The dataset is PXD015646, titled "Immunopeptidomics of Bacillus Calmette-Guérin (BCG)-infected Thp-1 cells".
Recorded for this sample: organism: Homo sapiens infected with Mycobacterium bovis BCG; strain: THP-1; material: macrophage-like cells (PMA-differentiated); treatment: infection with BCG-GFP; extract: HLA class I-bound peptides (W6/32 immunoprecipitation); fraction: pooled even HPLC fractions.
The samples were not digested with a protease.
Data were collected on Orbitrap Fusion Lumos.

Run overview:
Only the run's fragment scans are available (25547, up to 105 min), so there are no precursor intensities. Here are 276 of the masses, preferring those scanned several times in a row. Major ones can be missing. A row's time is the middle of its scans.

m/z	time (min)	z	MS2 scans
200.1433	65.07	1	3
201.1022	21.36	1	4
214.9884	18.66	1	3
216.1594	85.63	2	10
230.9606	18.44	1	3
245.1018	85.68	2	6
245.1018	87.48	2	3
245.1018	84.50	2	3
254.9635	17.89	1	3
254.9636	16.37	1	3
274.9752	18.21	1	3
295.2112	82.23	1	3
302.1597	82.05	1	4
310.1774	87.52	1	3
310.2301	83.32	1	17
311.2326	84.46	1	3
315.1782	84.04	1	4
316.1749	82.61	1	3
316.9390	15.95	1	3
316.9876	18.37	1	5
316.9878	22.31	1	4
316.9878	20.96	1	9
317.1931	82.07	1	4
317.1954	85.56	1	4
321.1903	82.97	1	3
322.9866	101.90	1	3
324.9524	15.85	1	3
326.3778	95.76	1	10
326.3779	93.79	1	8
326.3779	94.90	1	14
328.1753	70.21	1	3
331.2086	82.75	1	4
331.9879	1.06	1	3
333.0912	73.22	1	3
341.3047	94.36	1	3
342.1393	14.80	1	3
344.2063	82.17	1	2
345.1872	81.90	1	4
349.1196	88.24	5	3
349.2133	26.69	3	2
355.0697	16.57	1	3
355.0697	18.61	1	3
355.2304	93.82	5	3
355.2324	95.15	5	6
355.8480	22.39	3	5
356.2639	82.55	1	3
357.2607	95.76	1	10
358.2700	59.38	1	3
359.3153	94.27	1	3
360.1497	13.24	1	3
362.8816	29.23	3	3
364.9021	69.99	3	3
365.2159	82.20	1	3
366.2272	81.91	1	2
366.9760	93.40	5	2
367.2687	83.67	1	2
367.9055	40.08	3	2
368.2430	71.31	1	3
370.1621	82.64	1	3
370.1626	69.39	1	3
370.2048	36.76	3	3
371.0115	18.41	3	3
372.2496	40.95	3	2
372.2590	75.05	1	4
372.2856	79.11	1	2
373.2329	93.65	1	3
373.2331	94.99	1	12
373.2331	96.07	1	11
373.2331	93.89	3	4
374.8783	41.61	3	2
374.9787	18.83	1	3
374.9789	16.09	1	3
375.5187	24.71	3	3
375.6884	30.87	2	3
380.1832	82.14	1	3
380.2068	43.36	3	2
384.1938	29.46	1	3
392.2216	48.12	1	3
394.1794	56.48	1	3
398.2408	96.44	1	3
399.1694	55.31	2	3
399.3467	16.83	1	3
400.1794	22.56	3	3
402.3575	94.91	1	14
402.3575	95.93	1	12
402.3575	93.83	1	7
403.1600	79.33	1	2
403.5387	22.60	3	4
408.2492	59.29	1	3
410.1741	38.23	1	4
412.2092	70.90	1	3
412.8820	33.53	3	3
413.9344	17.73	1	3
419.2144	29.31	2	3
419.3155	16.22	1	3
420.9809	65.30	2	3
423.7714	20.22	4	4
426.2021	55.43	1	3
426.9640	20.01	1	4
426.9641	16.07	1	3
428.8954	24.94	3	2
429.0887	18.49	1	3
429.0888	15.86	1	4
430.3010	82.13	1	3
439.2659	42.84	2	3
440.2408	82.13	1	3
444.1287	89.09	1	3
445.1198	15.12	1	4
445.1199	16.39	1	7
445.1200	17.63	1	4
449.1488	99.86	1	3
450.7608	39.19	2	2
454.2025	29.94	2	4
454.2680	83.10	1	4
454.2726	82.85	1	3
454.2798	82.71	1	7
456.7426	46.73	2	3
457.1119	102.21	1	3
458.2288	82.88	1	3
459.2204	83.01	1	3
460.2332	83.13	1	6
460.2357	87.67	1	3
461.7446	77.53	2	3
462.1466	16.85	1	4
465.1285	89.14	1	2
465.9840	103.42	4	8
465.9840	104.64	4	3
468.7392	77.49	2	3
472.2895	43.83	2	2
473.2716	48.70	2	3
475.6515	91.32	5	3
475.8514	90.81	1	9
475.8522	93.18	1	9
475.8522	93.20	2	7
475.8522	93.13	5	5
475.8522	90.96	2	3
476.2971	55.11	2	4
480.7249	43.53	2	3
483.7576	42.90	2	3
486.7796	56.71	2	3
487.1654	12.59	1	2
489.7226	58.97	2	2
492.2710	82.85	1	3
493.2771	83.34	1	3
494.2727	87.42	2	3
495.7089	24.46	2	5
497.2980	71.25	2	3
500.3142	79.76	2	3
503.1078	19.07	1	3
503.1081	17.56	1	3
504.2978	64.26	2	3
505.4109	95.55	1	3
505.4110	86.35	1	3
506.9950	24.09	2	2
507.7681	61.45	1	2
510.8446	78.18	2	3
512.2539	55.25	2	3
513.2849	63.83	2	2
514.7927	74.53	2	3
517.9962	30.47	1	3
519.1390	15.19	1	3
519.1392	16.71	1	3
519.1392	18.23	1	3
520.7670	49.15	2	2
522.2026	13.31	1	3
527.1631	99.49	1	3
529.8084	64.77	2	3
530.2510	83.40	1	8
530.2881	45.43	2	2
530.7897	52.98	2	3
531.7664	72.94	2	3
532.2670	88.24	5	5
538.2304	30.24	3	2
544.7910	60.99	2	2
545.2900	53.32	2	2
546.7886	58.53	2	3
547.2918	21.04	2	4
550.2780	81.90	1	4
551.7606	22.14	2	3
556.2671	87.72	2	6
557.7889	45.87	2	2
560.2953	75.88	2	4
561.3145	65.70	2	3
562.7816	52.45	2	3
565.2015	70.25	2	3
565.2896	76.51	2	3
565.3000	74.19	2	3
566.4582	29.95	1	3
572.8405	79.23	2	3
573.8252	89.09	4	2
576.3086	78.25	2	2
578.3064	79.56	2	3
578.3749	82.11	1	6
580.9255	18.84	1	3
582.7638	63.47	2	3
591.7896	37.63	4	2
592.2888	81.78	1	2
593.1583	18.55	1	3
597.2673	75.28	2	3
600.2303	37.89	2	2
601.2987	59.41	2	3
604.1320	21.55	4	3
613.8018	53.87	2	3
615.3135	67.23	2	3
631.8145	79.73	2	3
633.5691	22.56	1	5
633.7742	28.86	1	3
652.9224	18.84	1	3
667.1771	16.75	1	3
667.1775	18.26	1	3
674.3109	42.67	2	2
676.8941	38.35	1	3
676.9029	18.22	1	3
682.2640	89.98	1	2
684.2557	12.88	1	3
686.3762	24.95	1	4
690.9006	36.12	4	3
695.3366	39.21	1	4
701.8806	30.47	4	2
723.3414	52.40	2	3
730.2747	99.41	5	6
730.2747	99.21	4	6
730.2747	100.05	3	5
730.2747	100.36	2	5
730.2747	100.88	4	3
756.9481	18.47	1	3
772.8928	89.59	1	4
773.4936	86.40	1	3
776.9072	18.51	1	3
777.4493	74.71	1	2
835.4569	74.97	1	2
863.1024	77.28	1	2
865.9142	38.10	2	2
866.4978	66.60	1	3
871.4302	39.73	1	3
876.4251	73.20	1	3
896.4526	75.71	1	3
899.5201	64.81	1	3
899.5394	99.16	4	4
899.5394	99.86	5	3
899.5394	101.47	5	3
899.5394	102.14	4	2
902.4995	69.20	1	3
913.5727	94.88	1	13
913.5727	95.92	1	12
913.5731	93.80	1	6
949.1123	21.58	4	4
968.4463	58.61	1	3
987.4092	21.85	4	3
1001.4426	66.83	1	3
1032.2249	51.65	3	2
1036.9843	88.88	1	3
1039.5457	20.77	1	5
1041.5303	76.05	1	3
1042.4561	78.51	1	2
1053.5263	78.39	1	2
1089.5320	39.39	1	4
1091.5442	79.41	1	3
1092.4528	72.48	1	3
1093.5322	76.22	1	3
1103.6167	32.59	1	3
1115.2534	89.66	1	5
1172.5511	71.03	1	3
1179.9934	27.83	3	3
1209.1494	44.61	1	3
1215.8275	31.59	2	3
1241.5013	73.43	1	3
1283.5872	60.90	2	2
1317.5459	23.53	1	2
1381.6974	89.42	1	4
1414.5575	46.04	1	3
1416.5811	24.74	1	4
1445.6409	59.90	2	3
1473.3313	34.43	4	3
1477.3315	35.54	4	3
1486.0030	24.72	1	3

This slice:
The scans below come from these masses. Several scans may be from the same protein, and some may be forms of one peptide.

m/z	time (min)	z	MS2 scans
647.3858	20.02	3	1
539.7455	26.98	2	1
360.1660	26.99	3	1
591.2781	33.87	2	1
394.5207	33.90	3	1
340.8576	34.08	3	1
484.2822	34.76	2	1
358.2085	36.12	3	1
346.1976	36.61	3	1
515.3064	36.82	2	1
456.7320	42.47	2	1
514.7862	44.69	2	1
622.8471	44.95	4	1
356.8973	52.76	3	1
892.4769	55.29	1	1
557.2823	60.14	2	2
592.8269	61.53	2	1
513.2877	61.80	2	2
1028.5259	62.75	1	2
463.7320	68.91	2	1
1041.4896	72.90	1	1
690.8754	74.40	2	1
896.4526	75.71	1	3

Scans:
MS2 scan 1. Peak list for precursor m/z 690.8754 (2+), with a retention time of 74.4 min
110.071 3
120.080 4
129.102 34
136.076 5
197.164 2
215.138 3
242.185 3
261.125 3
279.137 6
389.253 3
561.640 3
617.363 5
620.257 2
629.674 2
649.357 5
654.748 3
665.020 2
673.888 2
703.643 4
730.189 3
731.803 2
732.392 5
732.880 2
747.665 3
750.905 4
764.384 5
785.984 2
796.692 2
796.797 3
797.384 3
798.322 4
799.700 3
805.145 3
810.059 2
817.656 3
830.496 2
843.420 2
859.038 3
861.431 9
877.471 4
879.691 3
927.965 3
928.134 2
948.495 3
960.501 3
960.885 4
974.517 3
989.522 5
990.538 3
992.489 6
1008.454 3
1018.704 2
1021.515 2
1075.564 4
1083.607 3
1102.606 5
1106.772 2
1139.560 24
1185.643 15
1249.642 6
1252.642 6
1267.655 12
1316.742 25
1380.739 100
Peaks accounted for: y2 +M[Oxidation]L (279.137) | y5 +EKL (649.357) | y6 +D (764.384) | y7 +L (877.471) | y8 +D (992.489) | y9 +F (1139.560) | y10 +L (1252.642) | b2 +KL (242.185) | b3 +F (389.253) | b5 +DL (617.363) | b6 +D (732.392) | b7 +E (861.431) | b8 +K (989.522) | b9 +L (1102.606) | b10 +M[Oxidation] (1249.642) | y2-CH4SO (215.138) | y2-H2O (261.125) | y9-CH4SO (1075.564) | b7-H2O (843.420) | b10-CH4SO (1185.643) | precursor (1380.739) | F immonium (120.080)
Possible sequences: {"KLFDLDEKLM[Oxidation]L": "near certain"}
Protein: Protein SAAL1 (SAAL1, Q96ER3, Homo sapiens)

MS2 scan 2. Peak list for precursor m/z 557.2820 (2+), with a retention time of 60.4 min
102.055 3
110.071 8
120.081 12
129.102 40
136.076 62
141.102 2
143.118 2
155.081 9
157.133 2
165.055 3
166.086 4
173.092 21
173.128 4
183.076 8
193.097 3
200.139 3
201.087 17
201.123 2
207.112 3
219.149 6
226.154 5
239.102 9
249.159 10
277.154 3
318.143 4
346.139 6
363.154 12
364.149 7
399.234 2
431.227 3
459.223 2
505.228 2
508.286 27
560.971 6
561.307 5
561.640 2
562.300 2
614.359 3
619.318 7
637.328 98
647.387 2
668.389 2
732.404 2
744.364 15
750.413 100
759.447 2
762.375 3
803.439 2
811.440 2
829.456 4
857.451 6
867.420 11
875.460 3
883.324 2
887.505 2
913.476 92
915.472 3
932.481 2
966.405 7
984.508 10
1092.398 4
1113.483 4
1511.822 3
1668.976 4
Peaks accounted for: y2 +GY (239.102) | y4 +RI (508.286) | y5 +E (637.328) | y6 +L (750.413) | y7 +Y (913.476) | y8 +A (984.508) | b2 +EA (201.087) | b3 +Y (364.149) | b6 +LER (762.375) | b7 +I (875.460) | b8 +G (932.481) | y5-H2O (619.318) | y6-H2O (732.404) | b2-H2O (183.076) | b3-H2O (346.139) | b4-H2O (459.223) | b6-H2O (744.364) | b7-H2O (857.451) | a1 (102.055) | a2 (173.092) | internal YL-CO (249.159) | internal YL (277.154) | internal LER (399.234) | internal YLER (562.300) | Y immonium (136.076)
Possible sequences: {"EAYLERIGY": "near certain"}
Protein: Arylamine N-acetyltransferase 1 (NAT1, P18440, Homo sapiens)

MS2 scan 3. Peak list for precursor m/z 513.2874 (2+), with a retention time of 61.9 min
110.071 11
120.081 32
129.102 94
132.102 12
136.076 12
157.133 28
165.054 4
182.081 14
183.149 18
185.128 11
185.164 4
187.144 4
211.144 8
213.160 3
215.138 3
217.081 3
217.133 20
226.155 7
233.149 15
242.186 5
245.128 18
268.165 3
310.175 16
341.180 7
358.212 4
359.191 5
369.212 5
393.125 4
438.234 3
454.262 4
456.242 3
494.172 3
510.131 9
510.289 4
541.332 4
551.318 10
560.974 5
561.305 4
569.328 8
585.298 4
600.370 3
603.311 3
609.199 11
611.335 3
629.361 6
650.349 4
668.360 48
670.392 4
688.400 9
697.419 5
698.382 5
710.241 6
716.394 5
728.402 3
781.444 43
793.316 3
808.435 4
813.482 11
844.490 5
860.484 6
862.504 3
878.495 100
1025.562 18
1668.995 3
Peaks accounted for: y1 +Y (182.081) | y2 +K (310.175) | y4 +SL (510.289) | y5 +T (611.335) | y6 +G (668.360) | y7 +I (781.444) | y8 +P (878.495) | b2 +FP (245.128) | b3 +I (358.212) | b6 +GTS (603.311) | b7 +L (716.394) | b8 +K (844.490) | y6-H2O (650.349) | y8-H2O (860.484) | b6-H2O (585.298) | b7-H2O (698.382) | a2 (217.133) | a7 (688.400) | precursor (1025.562) | internal PI-CO (183.149) | internal PI (211.144) | internal LK (242.186) | internal PIG (268.165) | internal IGTS (359.191) | internal PIGT (369.212) | internal PIGTS (456.242) | internal PIGTSL (569.328) | F immonium (120.081) | Y immonium (136.076)
Possible sequences: {"FPIGTSLKY": "near certain"}
Protein: Complement receptor type 1 (CR1, P17927, Homo sapiens)

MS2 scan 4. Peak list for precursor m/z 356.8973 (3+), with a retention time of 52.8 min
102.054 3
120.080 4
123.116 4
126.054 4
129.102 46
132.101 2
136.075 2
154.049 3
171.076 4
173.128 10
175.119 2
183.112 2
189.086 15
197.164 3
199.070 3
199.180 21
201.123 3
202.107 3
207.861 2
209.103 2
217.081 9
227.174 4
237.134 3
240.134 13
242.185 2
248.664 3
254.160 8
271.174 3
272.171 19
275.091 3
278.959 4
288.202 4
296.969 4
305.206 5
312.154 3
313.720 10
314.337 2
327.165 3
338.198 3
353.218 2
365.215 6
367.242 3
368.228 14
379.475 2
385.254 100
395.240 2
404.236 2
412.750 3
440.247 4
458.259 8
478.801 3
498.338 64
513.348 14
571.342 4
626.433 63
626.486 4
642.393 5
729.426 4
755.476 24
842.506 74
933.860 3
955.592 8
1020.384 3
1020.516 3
Peaks accounted for: y1 +L (132.101) | y2 +R (288.202) | y3 +P (385.254) | y4 +L (498.338) | y5 +K (626.433) | y5++ (313.720) | y6 +E (755.476) | y7 +S (842.506) | y8 +L (955.592) | b2 +LL (227.174) | b5 +SEK (571.342) | y2-NH3 (271.174) | y3-H2O (367.242) | y3-NH3 (368.228) | y5-NH3++ (305.206) | y7-H2O++ (412.750) | a2 (199.180) | internal LS-CO (173.128) | internal LS-H2O (183.112) | internal SE-CO (189.086) | internal SE-H2O (199.070) | internal LS (201.123) | internal SE (217.081) | internal KL (242.185) | internal PR (254.160) | internal LSEK (458.259) | E immonium (102.054)
Possible sequences: {"LLSEKLPRL": "near certain"}
Protein: TBC1 domain family member 2A (TBC1D2, Q9BYX2, Homo sapiens)

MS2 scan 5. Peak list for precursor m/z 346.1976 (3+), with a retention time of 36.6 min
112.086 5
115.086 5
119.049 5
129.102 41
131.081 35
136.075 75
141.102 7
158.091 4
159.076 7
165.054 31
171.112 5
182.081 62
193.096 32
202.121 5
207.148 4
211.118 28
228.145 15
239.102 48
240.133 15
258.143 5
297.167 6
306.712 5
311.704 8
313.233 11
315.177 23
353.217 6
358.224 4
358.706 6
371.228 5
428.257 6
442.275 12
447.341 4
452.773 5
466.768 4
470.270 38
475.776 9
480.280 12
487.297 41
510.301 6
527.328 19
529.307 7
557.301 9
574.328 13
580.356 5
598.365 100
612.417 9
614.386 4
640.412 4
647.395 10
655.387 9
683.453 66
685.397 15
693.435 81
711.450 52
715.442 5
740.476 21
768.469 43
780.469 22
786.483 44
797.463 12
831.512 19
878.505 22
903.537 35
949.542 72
Peaks accounted for: y1 +Y (182.081) | y2 +G (239.102) | y4 +KL (480.280) | y7 +RLE (878.505) | y8 +A (949.542) | b2 +SA (159.076) | b3 +R (315.177) | b3++ (158.091) | b4 +L (428.257) | b5 +E (557.301) | b6 +K (685.397) | b3-H2O (297.167) | b7-H2O (780.469) | a2 (131.081) | a5 (529.307) | internal LEK-H2O (353.217) | internal LEK (371.228) | internal ARLE (470.270) | internal RLEK (527.328) | R-NH3 immonium (112.086) | Y immonium (136.075)
Possible sequences: {"SARLEKLGY": "near certain"}
Protein: Speriolin-like protein (SPATC1L, Q9H0A9, Homo sapiens)

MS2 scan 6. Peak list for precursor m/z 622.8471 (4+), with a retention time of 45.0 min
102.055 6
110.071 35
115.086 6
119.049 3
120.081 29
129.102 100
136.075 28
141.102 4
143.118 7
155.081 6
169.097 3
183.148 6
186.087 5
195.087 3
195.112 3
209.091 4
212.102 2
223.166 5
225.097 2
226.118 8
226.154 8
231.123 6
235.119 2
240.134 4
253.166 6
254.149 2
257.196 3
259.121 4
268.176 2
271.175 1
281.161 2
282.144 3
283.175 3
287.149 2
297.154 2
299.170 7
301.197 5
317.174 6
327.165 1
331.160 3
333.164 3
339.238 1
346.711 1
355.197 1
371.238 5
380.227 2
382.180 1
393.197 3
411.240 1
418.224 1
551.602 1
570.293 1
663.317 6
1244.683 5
Peaks accounted for: none
Possible sequences: not identified

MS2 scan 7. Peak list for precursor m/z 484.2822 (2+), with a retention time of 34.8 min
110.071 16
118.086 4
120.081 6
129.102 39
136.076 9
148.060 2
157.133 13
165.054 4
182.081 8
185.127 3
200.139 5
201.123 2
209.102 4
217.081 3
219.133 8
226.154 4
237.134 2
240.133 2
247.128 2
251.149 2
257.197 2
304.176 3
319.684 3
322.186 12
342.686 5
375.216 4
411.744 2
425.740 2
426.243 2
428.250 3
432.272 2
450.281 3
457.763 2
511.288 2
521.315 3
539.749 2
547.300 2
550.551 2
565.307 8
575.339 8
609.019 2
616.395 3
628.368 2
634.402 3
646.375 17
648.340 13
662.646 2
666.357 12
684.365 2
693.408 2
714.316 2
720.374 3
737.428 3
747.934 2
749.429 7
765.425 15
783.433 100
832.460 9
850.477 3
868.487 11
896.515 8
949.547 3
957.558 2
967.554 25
Peaks accounted for: y1 +V (118.086) | y2 +T (219.133) | y5 +KLD (575.339) | y6 +A (646.375) | y7 +H (783.433) | y8 +L (896.515) | b2 +AL (185.127) | b3 +H (322.186) | b5 +AK (521.315) | b6 +L (634.402) | b7 +D (749.429) | b7++ (375.216) | b8 +T (850.477) | b8++ (425.740) | y2-H2O (201.123) | y6-H2O (628.368) | y7-H2O (765.425) | b3-H2O (304.176) | b6-H2O (616.395) | b8-H2O (832.460) | a2 (157.133) | precursor (967.554) | internal AK (200.139) | internal HA (209.102) | internal DT (217.081) | internal LH (251.149) | internal AKLD (428.250) | internal LHAK (450.281) | H immonium (110.071)
Possible sequences: {"ALHAKLDTV": "near certain"}
Protein: Charged multivesicular body protein 7 (CHMP7, Q8WUX9, Homo sapiens)

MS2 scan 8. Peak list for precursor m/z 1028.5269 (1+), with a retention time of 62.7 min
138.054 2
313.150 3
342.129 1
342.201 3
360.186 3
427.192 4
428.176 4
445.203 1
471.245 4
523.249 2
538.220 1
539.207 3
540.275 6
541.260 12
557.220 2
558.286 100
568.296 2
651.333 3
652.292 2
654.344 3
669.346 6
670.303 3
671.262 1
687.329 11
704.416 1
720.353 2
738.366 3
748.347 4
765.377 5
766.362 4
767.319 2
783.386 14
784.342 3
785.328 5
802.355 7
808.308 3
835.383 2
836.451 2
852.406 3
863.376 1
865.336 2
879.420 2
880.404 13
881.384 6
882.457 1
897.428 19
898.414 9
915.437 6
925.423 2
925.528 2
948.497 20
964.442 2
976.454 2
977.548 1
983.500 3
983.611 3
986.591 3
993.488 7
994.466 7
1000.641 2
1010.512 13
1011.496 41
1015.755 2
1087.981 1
Peaks accounted for: y3 +NNL (360.186) | y5 +PT (558.286) | y6 +E (687.329) | y7 +D (802.355) | y8 +L (915.437) | b3 +LLD (342.201) | b4 +E (471.245) | b5 +P (568.296) | b6 +T (669.346) | b7 +N (783.386) | b8 +N (897.428) | y5-H2O (540.275) | y5-NH3 (541.260) | y6-NH3 (670.303) | y7-H2O (784.342) | y7-NH3 (785.328) | y8-NH3 (898.414) | b6-H2O (651.333) | b7-H2O (765.377) | b7-NH3 (766.362) | b8-H2O (879.420) | b8-NH3 (880.404) | precursor-H2O (1010.512) | precursor-NH3 (1011.496) | internal PTN (313.150) | internal DEP (342.129) | internal PTNN (427.192)
Possible sequences: {"LLDEPTNNL": "very likely", "ILDEPTNNL": "long shot"}
Protein: ABC transporter ATP-binding protein (yheS, A0A654T7N6, Mycobacterium tuberculosis)

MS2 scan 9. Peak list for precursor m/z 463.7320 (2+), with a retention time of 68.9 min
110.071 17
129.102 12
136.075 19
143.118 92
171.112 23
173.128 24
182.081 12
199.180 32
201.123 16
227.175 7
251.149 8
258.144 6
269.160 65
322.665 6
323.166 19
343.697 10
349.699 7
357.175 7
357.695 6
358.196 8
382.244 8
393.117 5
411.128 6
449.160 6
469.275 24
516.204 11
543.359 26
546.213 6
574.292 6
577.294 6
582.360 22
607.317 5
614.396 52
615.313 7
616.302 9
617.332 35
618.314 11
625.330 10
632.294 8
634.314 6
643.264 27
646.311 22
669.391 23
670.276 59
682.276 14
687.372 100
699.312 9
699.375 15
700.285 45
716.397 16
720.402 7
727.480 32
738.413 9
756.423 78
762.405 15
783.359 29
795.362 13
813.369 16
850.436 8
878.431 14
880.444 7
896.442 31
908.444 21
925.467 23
Peaks accounted for: none
Possible sequences: no reliable match

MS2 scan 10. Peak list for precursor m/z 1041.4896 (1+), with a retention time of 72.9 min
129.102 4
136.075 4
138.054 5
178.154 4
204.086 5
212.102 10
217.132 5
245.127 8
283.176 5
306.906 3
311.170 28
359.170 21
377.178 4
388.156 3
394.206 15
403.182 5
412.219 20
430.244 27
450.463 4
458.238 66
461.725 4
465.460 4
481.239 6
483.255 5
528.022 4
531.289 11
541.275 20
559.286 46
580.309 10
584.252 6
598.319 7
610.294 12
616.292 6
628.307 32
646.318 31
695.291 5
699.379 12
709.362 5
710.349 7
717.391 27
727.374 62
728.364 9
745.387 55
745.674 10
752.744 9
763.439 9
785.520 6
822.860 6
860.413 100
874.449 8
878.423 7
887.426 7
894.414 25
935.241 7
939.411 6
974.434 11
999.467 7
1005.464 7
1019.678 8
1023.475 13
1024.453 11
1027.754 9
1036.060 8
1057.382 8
Peaks accounted for: y5 (584.252) | y8 +PNV (894.414) | b2 +FP (245.127) | b3 +N (359.170) | b4 +V (458.238) | b5 +T (559.286) | b6 +S (646.318) | b7 +V (745.387) | b8 +D (860.413) | b5-H2O (541.275) | b6-H2O (628.307) | b7-H2O (727.374) | b7-NH3 (728.364) | a2 (217.132) | a4 (430.244) | a5 (531.289) | a7 (717.391) | precursor-H2O (1023.475) | precursor-NH3 (1024.453) | internal PN (212.102) | internal PNV (311.170) | internal TSVD (403.182) | internal PNVT (412.219) | internal PNVTSV (598.319) | Y immonium (136.075)
Possible sequences: {"FPNVTSVDY": "near certain"}
Protein: EEF1A lysine methyltransferase 4 (EEF1AKMT4, P0DPD7, Homo sapiens) (or a close relative)

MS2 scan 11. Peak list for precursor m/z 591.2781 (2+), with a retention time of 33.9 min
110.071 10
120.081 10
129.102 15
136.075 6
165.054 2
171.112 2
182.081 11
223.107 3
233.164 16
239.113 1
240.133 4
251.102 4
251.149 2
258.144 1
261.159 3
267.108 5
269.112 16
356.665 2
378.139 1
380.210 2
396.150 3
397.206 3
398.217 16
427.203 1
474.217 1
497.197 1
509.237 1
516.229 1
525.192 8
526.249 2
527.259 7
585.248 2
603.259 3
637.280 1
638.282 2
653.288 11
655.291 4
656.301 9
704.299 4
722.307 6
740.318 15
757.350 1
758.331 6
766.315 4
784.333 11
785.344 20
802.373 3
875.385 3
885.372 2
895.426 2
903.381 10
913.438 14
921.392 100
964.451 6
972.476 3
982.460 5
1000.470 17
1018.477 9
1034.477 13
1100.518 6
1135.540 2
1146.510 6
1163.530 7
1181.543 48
Peaks accounted for: y1 +Y (182.081) | y2 +S (269.112) | y3 +K (397.206) | y4 +E (526.249) | y5 +E (655.291) | y6 +E (784.333) | y7 +H (921.392) | y8 +L (1034.477) | b2 +FL (261.159) | b3 +H (398.217) | b4 +E (527.259) | b5 +E (656.301) | b6 +E (785.344) | b7 +K (913.438) | b8 +S (1000.470) | y2-H2O (251.102) | y5-H2O (637.280) | y6-H2O (766.315) | y7-H2O (903.381) | b3-H2O (380.210) | b7-H2O (895.426) | b8-H2O (982.460) | a2 (233.164) | a6 (757.350) | a8 (972.476) | precursor (1181.543) | internal HE-CO (239.113) | internal EK-H2O (240.133) | internal LH (251.149) | internal EK (258.144) | internal HE (267.108) | internal HEE-H2O (378.139) | internal HEE (396.150) | internal EEKS (474.217) | internal LHEE (509.237) | internal EEEK (516.229) | internal HEEE (525.192) | H immonium (110.071) | F immonium (120.081) | Y immonium (136.075)
Possible sequences: {"FLHEEEKSY": "near certain"}
Protein: E3 ubiquitin-protein ligase TRIM38 (TRIM38, O00635, Homo sapiens)

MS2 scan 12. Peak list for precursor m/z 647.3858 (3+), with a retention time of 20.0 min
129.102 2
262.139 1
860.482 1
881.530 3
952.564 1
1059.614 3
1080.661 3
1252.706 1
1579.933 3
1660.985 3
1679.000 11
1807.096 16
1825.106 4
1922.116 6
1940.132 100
Peaks accounted for: y2 +KD (262.139) | y8 (860.482) | y10 +AK (1059.614) | b8 (881.530) | b9 +A (952.564) | b10 +K (1080.661) | b12 +GD (1252.706) | b15 +KAK (1579.933) | b16 +V (1679.000) | b17 +K (1807.096) | b16-H2O (1660.985) | precursor (1940.132)
Possible sequences: {"PKRKAKGDAKGDKAKVKD": "very likely"}
Protein: High mobility group nucleosome-binding domain-containing protein 4 (HMGN4, O00479, Homo sapiens)

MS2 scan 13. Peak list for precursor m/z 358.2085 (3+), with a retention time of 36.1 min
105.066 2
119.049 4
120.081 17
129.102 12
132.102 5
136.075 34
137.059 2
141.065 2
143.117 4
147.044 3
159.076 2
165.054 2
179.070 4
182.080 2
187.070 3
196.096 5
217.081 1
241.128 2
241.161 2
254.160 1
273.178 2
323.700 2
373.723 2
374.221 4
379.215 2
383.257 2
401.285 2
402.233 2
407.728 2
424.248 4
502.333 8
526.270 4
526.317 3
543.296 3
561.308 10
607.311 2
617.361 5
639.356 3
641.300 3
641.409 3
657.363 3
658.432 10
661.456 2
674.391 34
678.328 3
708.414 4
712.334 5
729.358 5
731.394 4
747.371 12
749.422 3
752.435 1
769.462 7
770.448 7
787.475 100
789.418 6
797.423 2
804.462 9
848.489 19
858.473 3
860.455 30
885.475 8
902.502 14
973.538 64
Peaks accounted for: y1 +L (132.102) | y3 +RI (401.285) | y4 +T (502.333) | y5 +R (658.432) | y6 +E (787.475) | y7 +D (902.502) | y8 +A (973.538) | y5-NH3 (641.409) | y6-H2O (769.462) | y6-NH3 (770.448) | y7-NH3 (885.475) | a2 (143.117) | internal AD-CO (159.076) | internal AD (187.070) | internal ERTR (543.296)
Possible sequences: {"VADERTRIL": "near certain"}
Protein: Phospholipid-transporting ATPase ABCA3 (ABCA3, Q99758, Homo sapiens)

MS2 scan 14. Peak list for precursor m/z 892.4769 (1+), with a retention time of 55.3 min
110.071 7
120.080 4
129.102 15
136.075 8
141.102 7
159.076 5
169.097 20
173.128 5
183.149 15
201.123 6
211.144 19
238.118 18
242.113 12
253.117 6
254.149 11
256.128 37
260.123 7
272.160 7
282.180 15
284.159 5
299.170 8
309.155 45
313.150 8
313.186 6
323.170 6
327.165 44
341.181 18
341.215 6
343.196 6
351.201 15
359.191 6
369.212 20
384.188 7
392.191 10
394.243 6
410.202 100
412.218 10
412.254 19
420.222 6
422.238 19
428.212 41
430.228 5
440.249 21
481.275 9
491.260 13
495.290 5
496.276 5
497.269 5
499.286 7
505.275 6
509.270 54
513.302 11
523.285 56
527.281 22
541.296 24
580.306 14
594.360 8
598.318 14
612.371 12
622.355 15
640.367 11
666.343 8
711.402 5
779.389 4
Peaks accounted for: y2 +AY (253.117) | y8 (779.389) | b2 +IP (211.144) | b3 +A (282.180) | b4 +S (369.212) | b5 +A (440.249) | b6 +T (541.296) | b7 +V (640.367) | b8 +A (711.402) | b4-H2O (351.201) | b5-H2O (422.238) | b6-H2O (523.285) | b7-H2O (622.355) | a2 (183.149) | a4 (341.215) | a5 (412.254) | a6 (513.302) | a7 (612.371) | internal PAS-H2O (238.118) | internal SAT-H2O (242.113) | internal ATV-H2O (254.149) | internal PAS (256.128) | internal SAT (260.123) | internal ATV (272.160) | internal PASA (327.165) | internal ATVA (343.196) | internal SATV (359.191) | internal PASAT (428.212) | internal PASATV (527.281) | Y immonium (136.075)
Possible sequences: {"IPASATVAY": "near certain"}
Protein: Tudor and KH domain-containing protein (TDRKH, Q9Y2W6, Homo sapiens)

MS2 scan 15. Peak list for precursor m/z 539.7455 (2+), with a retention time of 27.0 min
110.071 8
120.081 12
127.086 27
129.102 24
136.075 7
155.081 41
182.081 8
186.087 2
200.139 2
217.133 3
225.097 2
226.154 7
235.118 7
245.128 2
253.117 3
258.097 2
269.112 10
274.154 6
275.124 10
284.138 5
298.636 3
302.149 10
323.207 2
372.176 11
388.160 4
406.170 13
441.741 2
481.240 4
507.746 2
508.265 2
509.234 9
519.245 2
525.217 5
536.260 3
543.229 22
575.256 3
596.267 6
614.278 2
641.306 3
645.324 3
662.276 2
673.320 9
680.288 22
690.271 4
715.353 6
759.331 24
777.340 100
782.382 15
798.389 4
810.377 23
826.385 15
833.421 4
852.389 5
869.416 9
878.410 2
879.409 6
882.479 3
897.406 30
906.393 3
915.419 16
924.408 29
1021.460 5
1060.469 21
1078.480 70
Peaks accounted for: y1 +Y (182.081) | y2 +S (269.112) | y3 +H (406.170) | y4 +H (543.229) | y5 +H (680.288) | y6 +P (777.340) | y7 +F (924.408) | y8 +P (1021.460) | b2 +GP (155.081) | b3 +F (302.149) | b5 +PH (536.260) | b6 +H (673.320) | b7 +H (810.377) | b8 +S (897.406) | y3-H2O (388.160) | y4-H2O (525.217) | y5-H2O (662.276) | y6-H2O (759.331) | y7-H2O (906.393) | b3-H2O (284.138) | a2 (127.086) | a3 (274.154) | a5 (508.265) | a6 (645.324) | a7 (782.382) | a8 (869.416) | precursor (1078.480) | internal PF-CO (217.133) | internal HS (225.097) | internal PH (235.118) | internal PF (245.128) | internal HH (275.124) | internal PHH (372.176) | internal PHHH (509.234) | internal FPHH (519.245) | internal PHHHS (596.267) | H immonium (110.071) | F immonium (120.081) | Y immonium (136.075)
Possible sequences: {"GPFPHHHSY": "near certain"}
Protein: Insulin-like growth factor 2 mRNA-binding protein 2 (IGF2BP2, Q9Y6M1, Homo sapiens)

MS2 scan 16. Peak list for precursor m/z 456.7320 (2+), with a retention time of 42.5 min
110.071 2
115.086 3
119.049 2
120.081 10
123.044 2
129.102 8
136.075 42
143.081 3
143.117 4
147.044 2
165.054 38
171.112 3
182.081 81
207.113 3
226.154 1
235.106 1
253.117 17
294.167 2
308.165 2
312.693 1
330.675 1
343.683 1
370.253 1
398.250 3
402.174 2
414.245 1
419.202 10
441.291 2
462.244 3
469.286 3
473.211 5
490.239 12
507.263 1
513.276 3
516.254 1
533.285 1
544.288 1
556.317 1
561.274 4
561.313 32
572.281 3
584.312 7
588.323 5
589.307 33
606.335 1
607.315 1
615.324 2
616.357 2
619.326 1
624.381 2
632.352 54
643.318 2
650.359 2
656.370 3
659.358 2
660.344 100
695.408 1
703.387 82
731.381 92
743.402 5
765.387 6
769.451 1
Peaks accounted for: y1 +Y (182.081) | y2 +A (253.117) | y6 (650.359) | y7 +D (765.387) | b3 +FDR (419.202) | b4 +A (490.239) | b5 +V (589.307) | b6 +A (660.344) | b6++ (330.675) | b7 +A (731.381) | b3-NH3 (402.174) | b4-NH3 (473.211) | b5-NH3 (572.281) | b6-NH3 (643.318) | a2 (235.106) | a4 (462.244) | a5 (561.313) | a6 (632.352) | a7 (703.387) | internal AA-CO (115.086) | internal AA (143.081) | internal AV-CO (143.117) | internal AV (171.112) | internal RAVA (398.250) | F immonium (120.081) | Y immonium (136.075)
Possible sequences: {"FDRAVAAY": "near certain"}
Protein: UDP-N-acetylglucosamine--peptide N-acetylglucosaminyltransferase 110 kDa subunit (OGT, O15294, Homo sapiens)

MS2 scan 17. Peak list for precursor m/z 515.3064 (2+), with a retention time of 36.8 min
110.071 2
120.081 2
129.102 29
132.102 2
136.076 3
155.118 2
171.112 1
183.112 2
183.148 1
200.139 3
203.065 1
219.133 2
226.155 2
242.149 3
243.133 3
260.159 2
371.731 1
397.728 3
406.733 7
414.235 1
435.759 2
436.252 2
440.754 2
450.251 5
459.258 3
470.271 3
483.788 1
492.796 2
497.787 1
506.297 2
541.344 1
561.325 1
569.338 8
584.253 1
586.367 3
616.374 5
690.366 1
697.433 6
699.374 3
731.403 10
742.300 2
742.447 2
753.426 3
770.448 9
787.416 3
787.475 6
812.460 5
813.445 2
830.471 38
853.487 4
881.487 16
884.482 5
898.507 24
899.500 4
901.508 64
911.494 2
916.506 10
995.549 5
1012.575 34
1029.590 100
Peaks accounted for: y1 +L (132.102) | y2 +Q (260.159) | y5 +RSL (616.374) | y6 +D (731.403) | y7 +V (830.471) | y8 +A (901.508) | b2 +KA (200.139) | b4 +VD (414.235) | b7 +RSL (770.448) | b8 +Q (898.507) | y2-H2O (242.149) | y2-NH3 (243.133) | y7-H2O (812.460) | y7-NH3 (813.445) | y7-H2O++ (406.733) | y8-NH3 (884.482) | b2-NH3 (183.112) | b7-NH3 (753.426) | b8-NH3 (881.487) | b8-H2O++ (440.754) | precursor-H2O++ (506.297) | internal AV (171.112)
Possible sequences: {"KAVDRSLQL": "near certain"}
Protein: Protein bicaudal D homolog 1 (BICD1, Q96G01, Homo sapiens)

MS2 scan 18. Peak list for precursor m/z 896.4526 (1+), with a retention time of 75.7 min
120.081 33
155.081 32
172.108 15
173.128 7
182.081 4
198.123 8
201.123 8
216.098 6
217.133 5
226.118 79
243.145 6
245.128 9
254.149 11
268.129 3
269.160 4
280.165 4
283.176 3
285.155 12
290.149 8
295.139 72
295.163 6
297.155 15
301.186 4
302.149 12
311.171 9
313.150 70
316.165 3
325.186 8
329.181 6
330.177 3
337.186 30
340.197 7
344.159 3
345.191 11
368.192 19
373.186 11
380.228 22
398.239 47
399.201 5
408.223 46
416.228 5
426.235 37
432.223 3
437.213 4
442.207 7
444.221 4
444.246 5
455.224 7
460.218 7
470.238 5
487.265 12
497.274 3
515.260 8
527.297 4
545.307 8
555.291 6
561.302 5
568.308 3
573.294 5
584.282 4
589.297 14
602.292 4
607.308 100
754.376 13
Peaks accounted for: y1 +Y (182.081) | y2 +L (295.163) | y6 (607.308) | y7 +F (754.376) | b3 +AAF (290.149) | b5 +PG (444.221) | b6 +A (515.260) | b7 +S (602.292) | y6-H2O (589.297) | b7-H2O (584.282) | a5 (416.228) | a6 (487.265) | internal GAS (216.098) | internal PGA (226.118) | internal FPG (302.149) | internal PGAS (313.150) | internal AFP (316.165) | internal GASL (329.181) | internal AFPG (373.186) | internal PGASL (426.235) | F immonium (120.081)
Possible sequences: {"AAFPGASLY": "near certain"}
Protein: DAZ-associated protein 2 (DAZAP2, Q15038, Homo sapiens)

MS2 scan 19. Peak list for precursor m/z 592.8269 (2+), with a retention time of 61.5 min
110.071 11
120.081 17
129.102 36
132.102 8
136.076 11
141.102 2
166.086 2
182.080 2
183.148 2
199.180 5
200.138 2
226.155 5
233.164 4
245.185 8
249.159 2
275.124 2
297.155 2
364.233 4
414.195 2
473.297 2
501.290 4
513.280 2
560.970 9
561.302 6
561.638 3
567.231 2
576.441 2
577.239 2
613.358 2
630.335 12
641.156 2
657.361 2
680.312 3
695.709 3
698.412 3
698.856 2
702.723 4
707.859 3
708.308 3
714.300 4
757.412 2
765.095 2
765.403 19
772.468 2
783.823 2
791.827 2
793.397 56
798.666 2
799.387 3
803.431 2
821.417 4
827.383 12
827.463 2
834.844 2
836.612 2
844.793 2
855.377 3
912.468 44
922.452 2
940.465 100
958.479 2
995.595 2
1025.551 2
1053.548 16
Peaks accounted for: y1 +L (132.102) | y2 +L (245.185) | y6 (821.417) | y7 +H (958.479) | b3 +ILH (364.233) | b4 +H (501.290) | b5 +E (630.335) | b6 +Y (793.397) | b7 +F (940.465) | b8 +L (1053.548) | b7-H2O (922.452) | a2 (199.180) | a4 (473.297) | a6 (765.403) | a7 (912.468) | a8 (1025.551) | internal HH (275.124) | internal HHEY (567.231) | internal HEYF (577.239) | H immonium (110.071) | F immonium (120.081) | Y immonium (136.076)
Possible sequences: {"ILHHEYFLL": "near certain"}
Protein: U5 small nuclear ribonucleoprotein 200 kDa helicase (SNRNP200, O75643, Homo sapiens)

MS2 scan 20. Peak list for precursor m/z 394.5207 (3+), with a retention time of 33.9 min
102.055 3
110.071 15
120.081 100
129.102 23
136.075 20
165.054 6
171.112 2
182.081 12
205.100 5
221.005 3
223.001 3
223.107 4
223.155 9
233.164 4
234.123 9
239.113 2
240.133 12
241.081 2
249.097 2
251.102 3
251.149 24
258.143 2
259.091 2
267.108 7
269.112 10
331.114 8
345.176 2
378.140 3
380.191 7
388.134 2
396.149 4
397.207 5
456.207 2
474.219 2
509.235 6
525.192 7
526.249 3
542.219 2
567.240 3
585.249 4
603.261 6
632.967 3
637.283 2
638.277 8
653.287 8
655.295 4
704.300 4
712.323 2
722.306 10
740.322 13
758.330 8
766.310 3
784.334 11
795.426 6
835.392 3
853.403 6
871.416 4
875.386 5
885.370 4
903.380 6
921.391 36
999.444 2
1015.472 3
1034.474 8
Same neutral mass as scan 11, in a different charge state and at about the same time. The peaks in common include scan 11's y1, y2, y3, y4, y5, y6, y7 and y8.
Peaks accounted for: y1 +Y (182.081) | y2 +S (269.112) | y3 +K (397.207) | y4 +E (526.249) | y5 +E (655.295) | y6 +E (784.334) | y7 +H (921.391) | y8 +L (1034.474) | y2-H2O (251.102) | y5-H2O (637.283) | y7-H2O (903.380) | a2 (233.164) | internal LH-CO (223.155) | internal HE-CO (239.113) | internal EK-H2O (240.133) | internal EE-H2O (241.081) | internal HE-H2O (249.097) | internal LH (251.149) | internal EK (258.143) | internal EE (259.091) | internal HE (267.108) | internal EKS (345.176) | internal HEE-H2O (378.140) | internal LHE (380.191) | internal EEE (388.134) | internal HEE (396.149) | internal EEKS (474.219) | internal LHEE (509.235) | internal HEEE (525.192) | E immonium (102.055) | H immonium (110.071) | F immonium (120.081) | Y immonium (136.075)
Possible sequences: {"FLHEEEKSY": "near certain"}
Protein: E3 ubiquitin-protein ligase TRIM38 (TRIM38, O00635, Homo sapiens)

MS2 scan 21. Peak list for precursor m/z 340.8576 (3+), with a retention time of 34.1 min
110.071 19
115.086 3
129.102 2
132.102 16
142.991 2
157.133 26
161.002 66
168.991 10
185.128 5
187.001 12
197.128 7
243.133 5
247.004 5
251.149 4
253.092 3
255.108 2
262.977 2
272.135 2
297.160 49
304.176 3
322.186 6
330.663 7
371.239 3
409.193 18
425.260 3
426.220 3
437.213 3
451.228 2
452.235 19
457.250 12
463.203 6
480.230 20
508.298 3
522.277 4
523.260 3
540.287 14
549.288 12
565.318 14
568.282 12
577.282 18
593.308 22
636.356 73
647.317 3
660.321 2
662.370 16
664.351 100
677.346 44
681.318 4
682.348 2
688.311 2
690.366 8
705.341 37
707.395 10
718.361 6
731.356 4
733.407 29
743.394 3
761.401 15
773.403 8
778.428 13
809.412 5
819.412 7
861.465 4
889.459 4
Peaks accounted for: y1 +L (132.102) | b2 +AL (185.128) | b3 +H (322.186) | b4 +D (437.213) | b5 +R (593.308) | b5++ (297.160) | b6 +A (664.351) | b7 +P (761.401) | b8 +Q (889.459) | y2-NH3 (243.133) | y6-NH3 (682.348) | y7-NH3 (819.412) | b3-H2O (304.176) | b6-NH3 (647.317) | b7-H2O (743.394) | a2 (157.133) | a5 (565.318) | a6 (636.356) | a7 (733.407) | a8 (861.465) | internal HDR (409.193) | internal HDRA (480.230) | internal LHDR (522.277) | H immonium (110.071)
Possible sequences: {"ALHDRAPQL": "near certain"}
Protein: Set1/Ash2 histone methyltransferase complex subunit ASH2 (ASH2L, Q9UBL3, Homo sapiens)

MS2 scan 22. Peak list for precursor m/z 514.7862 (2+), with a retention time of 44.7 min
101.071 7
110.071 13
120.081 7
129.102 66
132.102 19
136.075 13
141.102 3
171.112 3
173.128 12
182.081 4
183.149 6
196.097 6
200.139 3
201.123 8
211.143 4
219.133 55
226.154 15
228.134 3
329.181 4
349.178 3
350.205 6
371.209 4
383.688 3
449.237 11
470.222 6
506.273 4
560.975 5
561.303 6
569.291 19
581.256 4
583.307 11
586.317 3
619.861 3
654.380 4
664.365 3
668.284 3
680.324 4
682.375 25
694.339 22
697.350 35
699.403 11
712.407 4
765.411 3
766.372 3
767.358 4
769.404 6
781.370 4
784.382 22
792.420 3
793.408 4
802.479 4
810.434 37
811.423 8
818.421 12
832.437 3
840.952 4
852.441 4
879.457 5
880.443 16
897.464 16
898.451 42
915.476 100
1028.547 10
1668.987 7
Peaks accounted for: y1 +L (132.102) | y2 +S (219.133) | y7 (818.421) | y8 +P (915.476) | b2 +IP (211.143) | b5 +KED (583.307) | b6 +V (682.375) | b7 +Q (810.434) | b8 +S (897.464) | b8++ (449.237) | y2-H2O (201.123) | y3-H2O (329.181) | y8-NH3 (898.451) | b6-H2O (664.365) | b7-H2O (792.420) | b7-NH3 (793.408) | b8-H2O (879.457) | b8-NH3 (880.443) | a2 (183.149) | a6 (654.380) | precursor-NH3++ (506.273) | internal VQ-CO (200.139) | internal PK (226.154) | internal VQ (228.134) | internal PKED (470.222) | internal PKEDV (569.291) | internal PKEDVQ (697.350) | Q immonium (101.071)
Possible sequences: {"IPKEDVQSL": "near certain"}
Protein: Cholesterol transporter ABCA5 (ABCA5, Q8WWZ7, Homo sapiens)

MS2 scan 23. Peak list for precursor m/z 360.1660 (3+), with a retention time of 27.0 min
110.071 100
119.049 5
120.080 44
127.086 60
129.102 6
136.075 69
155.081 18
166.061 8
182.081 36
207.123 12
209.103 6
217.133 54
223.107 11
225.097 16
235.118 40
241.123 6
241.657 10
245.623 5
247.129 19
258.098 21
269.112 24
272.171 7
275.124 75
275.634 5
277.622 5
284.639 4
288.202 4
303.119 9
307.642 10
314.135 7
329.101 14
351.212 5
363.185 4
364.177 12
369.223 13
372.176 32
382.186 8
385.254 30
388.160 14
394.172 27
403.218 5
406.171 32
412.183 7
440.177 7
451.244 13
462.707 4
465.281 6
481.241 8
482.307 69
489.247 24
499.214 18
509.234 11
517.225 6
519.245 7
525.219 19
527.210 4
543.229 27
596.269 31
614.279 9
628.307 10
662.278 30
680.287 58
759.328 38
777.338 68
The same neutral mass as scan 15, at another charge and at about the same time. The peaks in common include scan 15's b2, y1, y2, y3, y4, y5 and y6.
Peaks accounted for: y1 +Y (182.081) | y2 +S (269.112) | y3 +H (406.171) | y4 +H (543.229) | y5 +H (680.287) | y6 +P (777.338) | y7++ +F (462.707) | b2 +GP (155.081) | y3-H2O (388.160) | y4-H2O (525.219) | y5-H2O (662.278) | y6-H2O (759.328) | a2 (127.086) | internal PH-CO (207.123) | internal HS (225.097) | internal PH (235.118) | internal HH-CO (247.129) | internal HH (275.124) | internal PHH (372.176) | internal FPH (382.186) | internal HHH (412.183) | internal HHHS (499.214) | internal PHHH (509.234) | internal FPHH (519.245) | internal PHHHS (596.269) | H immonium (110.071) | F immonium (120.080) | Y immonium (136.075)
Possible sequences: {"GPFPHHHSY": "near certain"}
Protein: Insulin-like growth factor 2 mRNA-binding protein 2 (IGF2BP2, Q9Y6M1, Homo sapiens)

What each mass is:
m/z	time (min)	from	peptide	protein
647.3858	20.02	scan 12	PKRKAKGDAKGDKAKVKD	HMGN4
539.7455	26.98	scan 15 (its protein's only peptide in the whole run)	GPFPHHHSY	IGF2BP2 (rests on one peptide)
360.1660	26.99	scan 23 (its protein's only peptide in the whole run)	GPFPHHHSY	IGF2BP2 (rests on one peptide)
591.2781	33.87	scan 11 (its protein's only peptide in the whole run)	FLHEEEKSY	TRIM38 (rests on one peptide)
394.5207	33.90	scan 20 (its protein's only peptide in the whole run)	FLHEEEKSY	TRIM38 (rests on one peptide)
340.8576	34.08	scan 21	ALHDRAPQL	ASH2L
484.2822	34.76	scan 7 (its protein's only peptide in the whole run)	ALHAKLDTV	CHMP7 (rests on one peptide)
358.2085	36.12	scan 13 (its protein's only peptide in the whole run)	VADERTRIL	ABCA3 (rests on one peptide)
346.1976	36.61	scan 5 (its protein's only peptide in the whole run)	SARLEKLGY	SPATC1L (rests on one peptide)
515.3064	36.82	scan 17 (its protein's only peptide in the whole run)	KAVDRSLQL	BICD1 (rests on one peptide)
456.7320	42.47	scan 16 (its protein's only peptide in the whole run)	FDRAVAAY	OGT (rests on one peptide)
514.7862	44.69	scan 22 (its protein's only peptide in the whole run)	IPKEDVQSL	ABCA5 (rests on one peptide)
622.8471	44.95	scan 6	unknown	-
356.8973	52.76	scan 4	LLSEKLPRL	TBC1D2
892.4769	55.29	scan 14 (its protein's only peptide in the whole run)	IPASATVAY	TDRKH (rests on one peptide)
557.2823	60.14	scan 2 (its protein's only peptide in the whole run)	EAYLERIGY	NAT1 (rests on one peptide)
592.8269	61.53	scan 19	ILHHEYFLL	SNRNP200
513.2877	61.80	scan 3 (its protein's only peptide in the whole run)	FPIGTSLKY	CR1 (rests on one peptide)
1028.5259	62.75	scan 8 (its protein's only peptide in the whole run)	LLDEPTNNL	yheS (rests on one peptide)
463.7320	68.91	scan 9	unknown	-
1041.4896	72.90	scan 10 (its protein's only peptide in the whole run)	FPNVTSVDY	EEF1AKMT4 (or a close relative) (rests on one peptide)
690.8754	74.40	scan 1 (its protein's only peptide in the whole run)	KLFDLDEKLM[Oxidation]L	SAAL1 (rests on one peptide)
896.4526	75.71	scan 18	AAFPGASLY	DAZAP2